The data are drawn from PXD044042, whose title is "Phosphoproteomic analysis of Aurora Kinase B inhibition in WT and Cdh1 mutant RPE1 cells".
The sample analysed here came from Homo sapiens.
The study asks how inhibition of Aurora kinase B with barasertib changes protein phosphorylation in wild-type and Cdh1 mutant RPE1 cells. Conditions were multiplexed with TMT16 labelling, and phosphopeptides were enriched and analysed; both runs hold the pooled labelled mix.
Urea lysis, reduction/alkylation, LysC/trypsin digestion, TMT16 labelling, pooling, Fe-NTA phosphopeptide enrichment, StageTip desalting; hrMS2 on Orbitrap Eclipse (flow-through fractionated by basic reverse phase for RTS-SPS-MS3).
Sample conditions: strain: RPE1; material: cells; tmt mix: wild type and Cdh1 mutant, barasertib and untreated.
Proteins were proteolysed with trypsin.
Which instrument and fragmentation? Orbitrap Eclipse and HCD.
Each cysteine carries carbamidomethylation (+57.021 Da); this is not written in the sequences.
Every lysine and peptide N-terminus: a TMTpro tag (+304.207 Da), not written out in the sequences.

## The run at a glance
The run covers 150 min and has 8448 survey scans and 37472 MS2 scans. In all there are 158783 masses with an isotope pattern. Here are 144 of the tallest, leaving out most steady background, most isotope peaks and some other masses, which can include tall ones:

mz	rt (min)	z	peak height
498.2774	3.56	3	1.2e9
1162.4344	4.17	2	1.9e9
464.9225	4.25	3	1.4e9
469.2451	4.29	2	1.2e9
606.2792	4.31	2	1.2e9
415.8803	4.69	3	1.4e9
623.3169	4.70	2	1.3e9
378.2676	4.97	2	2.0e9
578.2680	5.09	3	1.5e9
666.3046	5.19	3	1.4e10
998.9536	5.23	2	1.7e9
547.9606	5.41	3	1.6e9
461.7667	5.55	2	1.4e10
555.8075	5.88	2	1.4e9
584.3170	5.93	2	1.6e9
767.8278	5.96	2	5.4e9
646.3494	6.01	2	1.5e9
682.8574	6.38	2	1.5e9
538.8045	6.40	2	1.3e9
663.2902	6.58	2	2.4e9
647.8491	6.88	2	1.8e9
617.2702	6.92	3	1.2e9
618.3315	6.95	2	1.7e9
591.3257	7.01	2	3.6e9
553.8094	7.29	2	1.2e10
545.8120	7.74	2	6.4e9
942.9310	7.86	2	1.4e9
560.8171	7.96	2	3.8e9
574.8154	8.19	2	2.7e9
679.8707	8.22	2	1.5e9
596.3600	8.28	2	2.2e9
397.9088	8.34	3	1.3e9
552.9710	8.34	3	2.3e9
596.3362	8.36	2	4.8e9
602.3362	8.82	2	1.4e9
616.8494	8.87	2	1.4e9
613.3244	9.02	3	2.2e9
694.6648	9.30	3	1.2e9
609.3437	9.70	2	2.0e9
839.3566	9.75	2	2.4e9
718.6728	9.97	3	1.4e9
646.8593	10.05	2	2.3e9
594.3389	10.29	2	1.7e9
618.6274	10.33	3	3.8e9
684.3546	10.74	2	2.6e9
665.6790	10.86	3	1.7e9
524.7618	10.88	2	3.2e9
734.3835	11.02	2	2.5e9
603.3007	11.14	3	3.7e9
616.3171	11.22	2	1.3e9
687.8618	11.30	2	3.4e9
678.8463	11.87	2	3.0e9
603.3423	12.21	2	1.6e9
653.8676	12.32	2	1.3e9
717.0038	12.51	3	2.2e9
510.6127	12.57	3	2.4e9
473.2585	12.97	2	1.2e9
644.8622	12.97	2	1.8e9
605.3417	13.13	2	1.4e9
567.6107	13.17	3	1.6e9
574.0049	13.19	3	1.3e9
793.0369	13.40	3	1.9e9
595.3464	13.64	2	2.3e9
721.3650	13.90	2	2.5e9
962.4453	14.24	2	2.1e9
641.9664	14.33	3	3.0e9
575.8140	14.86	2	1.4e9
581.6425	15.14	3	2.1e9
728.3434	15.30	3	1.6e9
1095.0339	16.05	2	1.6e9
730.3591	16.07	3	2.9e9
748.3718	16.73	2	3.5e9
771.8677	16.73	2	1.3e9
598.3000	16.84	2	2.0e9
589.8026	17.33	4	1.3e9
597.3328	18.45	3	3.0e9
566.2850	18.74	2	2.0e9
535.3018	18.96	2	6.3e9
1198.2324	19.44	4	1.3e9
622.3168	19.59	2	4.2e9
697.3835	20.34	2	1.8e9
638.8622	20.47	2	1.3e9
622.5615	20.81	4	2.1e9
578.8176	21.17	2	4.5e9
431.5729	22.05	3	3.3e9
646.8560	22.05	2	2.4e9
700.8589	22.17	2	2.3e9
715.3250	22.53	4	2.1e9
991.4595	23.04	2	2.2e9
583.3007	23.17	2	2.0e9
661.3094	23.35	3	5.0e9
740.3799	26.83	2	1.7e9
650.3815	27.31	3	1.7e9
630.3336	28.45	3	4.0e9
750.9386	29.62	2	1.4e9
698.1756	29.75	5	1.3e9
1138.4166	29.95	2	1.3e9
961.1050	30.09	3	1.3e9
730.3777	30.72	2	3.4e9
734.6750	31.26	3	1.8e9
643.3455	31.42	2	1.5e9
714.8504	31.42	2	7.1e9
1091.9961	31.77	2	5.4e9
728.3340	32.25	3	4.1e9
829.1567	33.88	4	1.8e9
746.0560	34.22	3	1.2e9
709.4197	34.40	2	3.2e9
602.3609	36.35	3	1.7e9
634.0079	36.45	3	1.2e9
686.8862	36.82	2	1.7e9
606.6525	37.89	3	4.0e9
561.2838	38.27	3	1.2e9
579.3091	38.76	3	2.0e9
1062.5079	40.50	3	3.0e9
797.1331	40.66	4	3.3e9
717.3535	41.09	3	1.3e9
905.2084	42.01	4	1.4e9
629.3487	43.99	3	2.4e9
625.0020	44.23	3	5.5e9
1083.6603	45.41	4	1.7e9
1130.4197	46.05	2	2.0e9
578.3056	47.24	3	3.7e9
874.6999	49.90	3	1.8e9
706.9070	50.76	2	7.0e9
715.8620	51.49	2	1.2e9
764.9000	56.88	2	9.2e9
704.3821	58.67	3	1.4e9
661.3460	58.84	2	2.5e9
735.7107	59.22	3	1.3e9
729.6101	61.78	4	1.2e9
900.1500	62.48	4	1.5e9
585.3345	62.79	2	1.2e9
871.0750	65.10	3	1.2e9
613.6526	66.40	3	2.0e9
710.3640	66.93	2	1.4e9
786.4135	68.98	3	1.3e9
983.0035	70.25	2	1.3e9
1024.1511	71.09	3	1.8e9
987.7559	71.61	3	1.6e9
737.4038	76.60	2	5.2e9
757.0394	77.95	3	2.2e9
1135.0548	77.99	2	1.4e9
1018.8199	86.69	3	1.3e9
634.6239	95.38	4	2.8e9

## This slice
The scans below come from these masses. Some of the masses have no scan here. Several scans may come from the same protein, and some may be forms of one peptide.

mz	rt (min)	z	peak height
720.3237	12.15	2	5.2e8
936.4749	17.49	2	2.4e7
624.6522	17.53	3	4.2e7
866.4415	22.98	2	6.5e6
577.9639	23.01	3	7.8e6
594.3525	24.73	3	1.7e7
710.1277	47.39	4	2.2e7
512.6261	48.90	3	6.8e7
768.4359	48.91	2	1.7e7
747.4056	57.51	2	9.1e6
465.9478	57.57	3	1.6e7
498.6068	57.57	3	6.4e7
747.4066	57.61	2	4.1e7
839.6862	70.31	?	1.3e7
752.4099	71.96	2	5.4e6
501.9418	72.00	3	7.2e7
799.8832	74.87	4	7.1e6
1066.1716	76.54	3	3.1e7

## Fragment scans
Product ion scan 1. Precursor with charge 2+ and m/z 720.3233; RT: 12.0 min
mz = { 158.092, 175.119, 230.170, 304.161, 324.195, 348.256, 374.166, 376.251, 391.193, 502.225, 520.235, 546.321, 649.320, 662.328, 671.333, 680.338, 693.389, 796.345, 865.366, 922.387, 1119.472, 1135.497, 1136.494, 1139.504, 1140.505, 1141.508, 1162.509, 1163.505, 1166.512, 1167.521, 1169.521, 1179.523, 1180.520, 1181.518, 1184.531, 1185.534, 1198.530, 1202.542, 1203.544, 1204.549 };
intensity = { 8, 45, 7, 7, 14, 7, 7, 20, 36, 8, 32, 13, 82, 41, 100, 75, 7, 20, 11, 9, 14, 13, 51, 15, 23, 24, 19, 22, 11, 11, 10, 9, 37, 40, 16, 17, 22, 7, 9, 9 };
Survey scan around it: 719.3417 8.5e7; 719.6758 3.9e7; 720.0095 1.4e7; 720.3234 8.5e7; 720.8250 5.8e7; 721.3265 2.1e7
Annotation:
ion	m/z
y1	175.119
y2	304.161
y3	391.193
y4	520.235
y6	796.345
b1	376.251
y1-NH3	158.092
y3-NH3	374.166
y4-H2O	502.225
y7-H3PO4	865.366
b3-H3PO4	546.321
b4-H3PO4	693.389
a1	348.256
precursor-H3PO4^2	671.333
Top hit: ATS[+79.9663]FEESER
Confidence: high
Runners-up: AT[+79.9663]SFEESER [very low]

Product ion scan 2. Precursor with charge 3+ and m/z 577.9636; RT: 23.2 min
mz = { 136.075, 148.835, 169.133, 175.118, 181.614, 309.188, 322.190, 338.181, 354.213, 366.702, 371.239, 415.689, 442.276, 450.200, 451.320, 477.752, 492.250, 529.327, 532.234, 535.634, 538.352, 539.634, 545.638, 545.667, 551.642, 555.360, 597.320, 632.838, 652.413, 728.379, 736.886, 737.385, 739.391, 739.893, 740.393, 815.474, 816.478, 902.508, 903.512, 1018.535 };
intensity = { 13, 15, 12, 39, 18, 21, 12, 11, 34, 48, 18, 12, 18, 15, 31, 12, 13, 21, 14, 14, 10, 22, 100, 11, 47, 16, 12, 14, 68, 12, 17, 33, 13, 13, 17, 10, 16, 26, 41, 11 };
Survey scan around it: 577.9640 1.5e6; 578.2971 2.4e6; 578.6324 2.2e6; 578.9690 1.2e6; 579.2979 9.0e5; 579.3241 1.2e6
Annotation:
ion	m/z
y1	175.118
y3	371.239
y4	442.276
y5	555.360
y6	652.413
y7	815.474
y8	902.508
b4^2	415.689
y3-NH3	354.213
b3-H3PO4^2	309.188
b4-H3PO4^2	366.702
b5-H2O^2	450.200
Y immonium	136.075
Top hit: RSS[+79.9663]DSYPLAPVR
Confidence: moderate
Runners-up: RS[+79.9663]SDSYPLAPVR [very low]

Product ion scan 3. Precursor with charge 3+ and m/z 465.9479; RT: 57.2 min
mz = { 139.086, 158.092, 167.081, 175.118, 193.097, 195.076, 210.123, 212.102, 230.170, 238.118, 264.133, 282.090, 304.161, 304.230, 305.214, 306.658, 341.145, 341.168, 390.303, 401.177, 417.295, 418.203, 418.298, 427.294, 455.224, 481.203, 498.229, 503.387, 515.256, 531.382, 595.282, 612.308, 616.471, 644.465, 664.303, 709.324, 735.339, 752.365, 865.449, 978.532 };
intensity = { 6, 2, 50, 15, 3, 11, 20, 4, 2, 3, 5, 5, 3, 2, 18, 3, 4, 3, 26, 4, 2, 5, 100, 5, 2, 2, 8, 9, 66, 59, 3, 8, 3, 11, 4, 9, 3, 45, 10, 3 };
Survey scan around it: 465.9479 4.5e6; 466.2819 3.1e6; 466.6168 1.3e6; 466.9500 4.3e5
Annotation:
ion	m/z
y1	175.118
y2	304.161
y3	418.203
y4	515.256
y5	612.308
y5^2	306.658
y6^2	341.168
y7	752.365
y8	865.449
y9	978.532
b1	418.298
b2	531.382
b3	644.465
y1-NH3	158.092
y3-NH3	401.177
y4-NH3	498.229
y5-NH3	595.282
y6-NH3	664.303
y7-NH3	735.339
a1	390.303
a2	503.387
a3	616.471
int S[-18.0106]P-CO	139.086
int S[-18.0106]P	167.081
int PN	212.102
int AS[-18.0106]P	238.118
int S[-18.0106]PP	264.133
int PNE	341.145
cleaved tag	305.214
Top hit: LLLAS[-18.0106]PPNER
Confidence: high
Runners-up: none

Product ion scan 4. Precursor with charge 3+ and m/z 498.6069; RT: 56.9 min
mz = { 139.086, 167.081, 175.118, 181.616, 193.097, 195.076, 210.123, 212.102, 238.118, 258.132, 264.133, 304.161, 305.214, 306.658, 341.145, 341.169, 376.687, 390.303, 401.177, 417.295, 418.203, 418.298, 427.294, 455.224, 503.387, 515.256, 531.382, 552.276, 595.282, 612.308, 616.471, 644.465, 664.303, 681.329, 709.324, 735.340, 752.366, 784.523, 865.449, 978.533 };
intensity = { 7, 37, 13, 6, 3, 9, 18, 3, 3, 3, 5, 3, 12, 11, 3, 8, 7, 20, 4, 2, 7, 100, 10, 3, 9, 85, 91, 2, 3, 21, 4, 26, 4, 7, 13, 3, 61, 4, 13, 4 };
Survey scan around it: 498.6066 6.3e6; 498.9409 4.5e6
Relative to scan 3, this peptide measures about 97.98 Da heavier. The peaks in common include scan 3's b2, b3, y1, y2, y3, y4, y5 and y5^2.
Annotation:
ion	m/z
y1	175.118
y2	304.161
y3	418.203
y4	515.256
y4^2	258.132
y5	612.308
y5^2	306.658
b1	418.298
b2	531.382
b3	644.465
y3-NH3	401.177
y5-NH3	595.282
y6-H3PO4	681.329
y6-H3PO4^2	341.169
y7-H3PO4	752.366
y7-H3PO4^2	376.687
y8-H3PO4	865.449
y9-H3PO4	978.533
b5-H3PO4	784.523
a1	390.303
a2	503.387
a3	616.471
int PN	212.102
int PNE	341.145
cleaved tag	305.214
Top hit: LLLAS[+79.9663]PPNER
Confidence: very high
Runners-up: none

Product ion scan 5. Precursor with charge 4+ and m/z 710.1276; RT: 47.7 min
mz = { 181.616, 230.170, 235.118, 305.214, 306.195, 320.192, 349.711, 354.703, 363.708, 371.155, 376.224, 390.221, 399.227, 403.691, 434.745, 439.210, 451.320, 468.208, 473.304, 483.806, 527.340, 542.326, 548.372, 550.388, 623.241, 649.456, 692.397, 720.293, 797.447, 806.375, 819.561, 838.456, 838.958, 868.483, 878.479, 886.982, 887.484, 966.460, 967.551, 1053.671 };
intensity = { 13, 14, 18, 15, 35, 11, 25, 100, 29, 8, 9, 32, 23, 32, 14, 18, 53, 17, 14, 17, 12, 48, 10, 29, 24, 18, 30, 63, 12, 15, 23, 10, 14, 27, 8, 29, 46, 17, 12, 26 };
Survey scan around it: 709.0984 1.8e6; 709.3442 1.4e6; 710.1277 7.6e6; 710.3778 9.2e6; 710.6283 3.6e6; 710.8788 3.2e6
Annotation:
ion	m/z
y1	451.320
y2	550.388
y3	649.456
y5	819.561
y7	1053.671
y7^2	527.340
y13^2	838.456
y14^2	886.982
b2	473.304
b7	966.460
b3-H3PO4	542.326
b5-H2O	806.375
b6-H3PO4	797.447
b7-H3PO4	868.483
b8-H3PO4	967.551
int PGTD	371.155
int PPGTD	468.208
int PGTDHD	623.241
cleaved tag	305.214
y13^2 M+1	838.958
y14^2 M+1	887.484
Top hit: PAS[+79.9663]PSAAVPPGTDHDPHGLVVK
Confidence: very high
Runners-up: none

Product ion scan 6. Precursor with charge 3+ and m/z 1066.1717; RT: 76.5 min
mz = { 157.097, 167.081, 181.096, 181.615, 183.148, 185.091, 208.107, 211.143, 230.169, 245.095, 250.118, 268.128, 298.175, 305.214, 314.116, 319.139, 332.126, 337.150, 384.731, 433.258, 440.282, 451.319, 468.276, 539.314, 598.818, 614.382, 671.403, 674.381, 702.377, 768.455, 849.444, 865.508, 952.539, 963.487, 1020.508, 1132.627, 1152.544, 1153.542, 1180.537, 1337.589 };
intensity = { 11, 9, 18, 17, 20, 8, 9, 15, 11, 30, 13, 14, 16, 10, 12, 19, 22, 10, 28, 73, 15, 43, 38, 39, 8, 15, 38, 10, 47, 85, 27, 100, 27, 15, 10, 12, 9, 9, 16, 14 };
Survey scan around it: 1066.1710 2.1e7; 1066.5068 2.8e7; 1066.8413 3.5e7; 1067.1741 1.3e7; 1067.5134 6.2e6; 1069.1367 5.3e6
Annotation:
ion	m/z
y1	451.319
y2	614.382
y3	671.403
y4	768.455
y4^2	384.731
y5	865.508
y5^2	433.258
y6	952.539
y8^2	598.818
b1	468.276
b2	539.314
b3	702.377
b4	849.444
b5	963.487
b6	1020.508
b7	1180.537
y8-CH4SO	1132.627
a1	440.282
a3	674.381
a7	1152.544
int SP-CO	157.097
int SP-H2O	167.081
int PL-CO	183.148
int SP	185.091
int PL	211.143
int PM[+15.9949]	245.095
int PM[+15.9949]S-H2O	314.116
int FNG	319.139
int PM[+15.9949]S	332.126
cleaved tag	305.214
a7 M+1	1153.542
Top hit: YAYFNGCSSPTAPLS[+79.9663]PM[+15.9949]SPPGYK
Confidence: low
Runners-up: YAYFNGCSS[+79.9663]PTAPLSPM[+15.9949]SPPGYK [very low]; YAYFNGCS[+79.9663]SPTAPLSPM[+15.9949]SPPGYK [very low]

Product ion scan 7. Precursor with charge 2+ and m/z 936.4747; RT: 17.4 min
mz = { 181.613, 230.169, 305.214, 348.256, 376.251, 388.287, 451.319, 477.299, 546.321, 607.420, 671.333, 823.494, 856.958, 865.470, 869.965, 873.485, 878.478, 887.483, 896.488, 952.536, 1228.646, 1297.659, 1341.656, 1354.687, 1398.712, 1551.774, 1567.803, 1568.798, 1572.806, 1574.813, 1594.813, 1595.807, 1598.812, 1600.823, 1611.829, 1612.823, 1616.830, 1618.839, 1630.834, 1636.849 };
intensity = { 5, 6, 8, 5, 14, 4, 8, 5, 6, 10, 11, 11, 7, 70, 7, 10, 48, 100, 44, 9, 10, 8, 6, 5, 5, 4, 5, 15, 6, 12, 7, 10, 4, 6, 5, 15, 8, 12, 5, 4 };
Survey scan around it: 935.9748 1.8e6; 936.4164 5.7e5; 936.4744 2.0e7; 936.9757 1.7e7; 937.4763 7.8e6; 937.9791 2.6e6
Relative to scan 1, this peptide measures about 432.30 Da heavier. Shared peaks include scan 1's b1. Shifted by that mass: that scan's y1 to 607.420 (y2 here), y3 to 823.494 (y4 here), y4 to 952.536 (y5 here), y6 to 1228.646 (y7 here).
Annotation:
ion	m/z
y1	451.319
y2	607.420
y4	823.494
y5	952.536
y7	1228.646
b1	376.251
b2	477.299
y8-H3PO4	1297.659
y9-H3PO4	1398.712
b3-H3PO4	546.321
a1	348.256
precursor-H3PO4^2	887.483
cleaved tag	305.214
Top hit: ATS[+79.9663]FEESERK
Confidence: very high
Runners-up: none

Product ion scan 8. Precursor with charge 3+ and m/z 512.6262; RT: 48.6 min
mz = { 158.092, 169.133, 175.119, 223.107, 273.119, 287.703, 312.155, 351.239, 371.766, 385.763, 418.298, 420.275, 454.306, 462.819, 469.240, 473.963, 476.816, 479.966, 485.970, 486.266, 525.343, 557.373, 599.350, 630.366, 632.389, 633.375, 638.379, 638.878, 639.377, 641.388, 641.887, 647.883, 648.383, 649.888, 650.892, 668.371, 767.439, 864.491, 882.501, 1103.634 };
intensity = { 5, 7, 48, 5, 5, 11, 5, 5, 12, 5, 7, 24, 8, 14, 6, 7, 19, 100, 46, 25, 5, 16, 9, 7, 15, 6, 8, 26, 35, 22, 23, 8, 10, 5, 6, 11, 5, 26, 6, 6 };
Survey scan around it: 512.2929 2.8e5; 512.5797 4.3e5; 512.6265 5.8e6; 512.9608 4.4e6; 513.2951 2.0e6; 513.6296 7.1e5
Annotation:
ion	m/z
y1	175.119
y4	486.266
y5	599.350
b1	418.298
b2^2	287.703
b4^2	385.763
y1-NH3	158.092
y2-NH3	273.119
y4-NH3	469.240
y6-H3PO4	668.371
y7-H3PO4	767.439
y8-H3PO4	864.491
b2-NH3	557.373
b5-H3PO4^2	420.275
b6-H3PO4^2	476.816
b7-H3PO4^2	525.343
b9-H3PO4^2	632.389
precursor-H3PO4^3	479.966
int PVD	312.155
Top hit: IRPVS[+79.9663]LPVDR
Confidence: very high
Runners-up: none

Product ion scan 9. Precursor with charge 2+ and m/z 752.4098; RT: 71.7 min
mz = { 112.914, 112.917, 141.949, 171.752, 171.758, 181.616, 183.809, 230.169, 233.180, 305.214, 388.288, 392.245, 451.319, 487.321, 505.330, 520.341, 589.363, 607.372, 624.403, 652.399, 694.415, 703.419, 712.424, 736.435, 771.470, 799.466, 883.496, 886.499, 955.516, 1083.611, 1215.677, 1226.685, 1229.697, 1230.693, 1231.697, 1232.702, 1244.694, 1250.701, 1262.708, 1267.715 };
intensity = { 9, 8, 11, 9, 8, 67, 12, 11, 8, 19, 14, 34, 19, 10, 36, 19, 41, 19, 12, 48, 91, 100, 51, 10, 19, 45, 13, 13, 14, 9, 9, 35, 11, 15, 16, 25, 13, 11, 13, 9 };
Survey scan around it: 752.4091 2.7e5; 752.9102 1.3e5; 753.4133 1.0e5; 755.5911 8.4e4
Annotation:
ion	m/z
y1	451.319
b1	392.245
b2	505.330
b3	652.399
b4	799.466
b5	886.499
y2-H3PO4	520.341
y3-H3PO4	607.372
b2-H2O	487.321
b6-H3PO4	955.516
a3	624.403
a4	771.470
precursor-H3PO4^2	703.419
cleaved tag	305.214
Top hit: SLFFSS[+79.9663]K
Confidence: very high
Runners-up: none

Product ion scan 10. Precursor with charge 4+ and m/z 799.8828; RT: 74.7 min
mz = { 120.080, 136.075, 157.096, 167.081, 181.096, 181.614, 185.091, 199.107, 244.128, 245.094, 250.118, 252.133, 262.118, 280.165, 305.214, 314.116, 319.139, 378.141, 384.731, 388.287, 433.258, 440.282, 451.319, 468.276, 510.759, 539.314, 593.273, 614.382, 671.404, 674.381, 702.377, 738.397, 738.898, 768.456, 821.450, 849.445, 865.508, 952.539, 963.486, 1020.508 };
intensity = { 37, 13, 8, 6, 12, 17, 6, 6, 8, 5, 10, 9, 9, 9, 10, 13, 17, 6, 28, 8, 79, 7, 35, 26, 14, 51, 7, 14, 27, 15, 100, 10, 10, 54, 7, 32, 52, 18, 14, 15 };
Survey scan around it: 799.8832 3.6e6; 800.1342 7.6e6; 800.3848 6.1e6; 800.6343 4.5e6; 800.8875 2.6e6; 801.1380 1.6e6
Annotation:
ion	m/z
y1	451.319
y2	614.382
y3	671.404
y4	768.456
y4^2	384.731
y5	865.508
y5^2	433.258
y6	952.539
b1	468.276
b2	539.314
b3	702.377
b4	849.445
b5	963.486
b6	1020.508
y11-H3PO4^2	738.397
a1	440.282
a3	674.381
a4	821.450
int SP-CO	157.096
int SP-H2O	167.081
int PT-H2O	181.096
int SP	185.091
int PT	199.107
int PM[+15.9949]	245.094
int PPG	252.133
int FN	262.118
int FNG	319.139
int PLS[+79.9663]	378.141
F immonium	120.080
Y immonium	136.075
cleaved tag	305.214
y11-H3PO4^2 M+1	738.898
Top hit: YAYFNGCSSPTAPLS[+79.9663]PM[+15.9949]SPPGYK
Confidence: moderate
Runners-up: YAYFNGCSS[+79.9663]PTAPLSPM[+15.9949]SPPGYK [very low]

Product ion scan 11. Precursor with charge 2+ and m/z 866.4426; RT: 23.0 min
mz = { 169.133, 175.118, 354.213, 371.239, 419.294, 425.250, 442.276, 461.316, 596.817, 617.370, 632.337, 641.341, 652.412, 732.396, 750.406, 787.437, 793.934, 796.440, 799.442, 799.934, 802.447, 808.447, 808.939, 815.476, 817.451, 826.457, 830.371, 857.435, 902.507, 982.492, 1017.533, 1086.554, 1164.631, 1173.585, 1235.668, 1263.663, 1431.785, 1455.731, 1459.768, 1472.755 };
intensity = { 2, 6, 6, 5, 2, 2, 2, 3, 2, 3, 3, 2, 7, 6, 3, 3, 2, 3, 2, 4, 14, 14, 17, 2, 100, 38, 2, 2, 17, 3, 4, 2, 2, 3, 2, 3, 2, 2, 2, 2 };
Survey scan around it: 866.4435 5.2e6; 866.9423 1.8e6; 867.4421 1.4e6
Annotation:
ion	m/z
y1	175.118
y3	371.239
y4	442.276
y6	652.412
y7	815.476
y8	902.507
y9	1017.533
b1	461.316
b4	830.371
y3-NH3	354.213
y4-NH3	425.250
y10-H3PO4	1086.554
y11-H3PO4	1173.585
b3-H3PO4	617.370
b4-H3PO4	732.396
b6-H3PO4	982.492
b8-H3PO4^2	596.817
b9-H3PO4	1263.663
b9-H3PO4^2	632.337
precursor-H3PO4^2	817.451
precursor-H2O^2	857.435
Top hit: RSS[+79.9663]DSYPLAPVR
Confidence: moderate
Runners-up: RS[+79.9663]SDSYPLAPVR [very low]

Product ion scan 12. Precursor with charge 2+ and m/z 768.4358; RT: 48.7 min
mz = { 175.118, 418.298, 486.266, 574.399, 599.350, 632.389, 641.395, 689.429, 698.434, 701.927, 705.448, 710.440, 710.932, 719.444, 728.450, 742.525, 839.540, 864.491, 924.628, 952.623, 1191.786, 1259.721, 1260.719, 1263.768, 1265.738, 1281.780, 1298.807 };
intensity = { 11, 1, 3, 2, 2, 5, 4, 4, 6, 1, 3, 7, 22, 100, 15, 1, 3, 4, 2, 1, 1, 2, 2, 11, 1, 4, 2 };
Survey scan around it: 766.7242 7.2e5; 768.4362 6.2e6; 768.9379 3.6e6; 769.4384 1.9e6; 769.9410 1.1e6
The same neutral mass as scan 8, in a different charge state and at about the same time. Recurring here: scan 8's b1, y1, y4 and y5.
Annotation:
ion	m/z
y1	175.118
y4	486.266
y5	599.350
b1	418.298
b2	574.399
y8-H3PO4	864.491
b5-H3PO4	839.540
b6-H3PO4	952.623
b9-H3PO4	1263.768
b9-H3PO4^2	632.389
precursor-H3PO4^2	719.444
Top hit: IRPVS[+79.9663]LPVDR
Confidence: very high
Runners-up: none

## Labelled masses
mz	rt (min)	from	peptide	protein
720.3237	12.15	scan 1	ATS[+79.9663]FEESER (site uncertain)	ARHGAP29
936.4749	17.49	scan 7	ATS[+79.9663]FEESERK	ARHGAP29
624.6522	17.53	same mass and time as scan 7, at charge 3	ATS[+79.9663]FEESERK	ARHGAP29
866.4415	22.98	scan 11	RSS[+79.9663]DSYPLAPVR (site uncertain)	ARHGAP29
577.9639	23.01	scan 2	RSS[+79.9663]DSYPLAPVR (site uncertain)	ARHGAP29
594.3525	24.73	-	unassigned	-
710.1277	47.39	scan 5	PAS[+79.9663]PSAAVPPGTDHDPHGLVVK	ARHGAP29
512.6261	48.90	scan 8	IRPVS[+79.9663]LPVDR	ARHGAP29
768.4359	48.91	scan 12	IRPVS[+79.9663]LPVDR	ARHGAP29
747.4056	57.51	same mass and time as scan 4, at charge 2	LLLAS[+79.9663]PPNER	ARHGAP29
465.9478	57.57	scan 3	LLLAS[-18.0106]PPNER	ARHGAP29
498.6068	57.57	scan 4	LLLAS[+79.9663]PPNER	ARHGAP29
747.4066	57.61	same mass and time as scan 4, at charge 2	LLLAS[+79.9663]PPNER	ARHGAP29
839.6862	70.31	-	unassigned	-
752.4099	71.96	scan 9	SLFFSS[+79.9663]K	ARHGAP29
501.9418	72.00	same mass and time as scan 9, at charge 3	SLFFSS[+79.9663]K	ARHGAP29
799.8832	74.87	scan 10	YAYFNGCSSPTAPLS[+79.9663]PM[+15.9949]SPPGYK (site uncertain)	GJA1
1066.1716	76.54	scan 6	YAYFNGCSSPTAPLS[+79.9663]PM[+15.9949]SPPGYK (site uncertain)	GJA1

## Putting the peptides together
- Scans 1, 2, 3, 4, 5, 7, 8, 9, 11 and 12: 7 peptides of Rho GTPase-activating protein 29 (ARHGAP29, Q52LW3). These scans cover residues 925-931, 947-956, 1015-1034, 1142-1153 and 1183-1204 of its 1261 residues.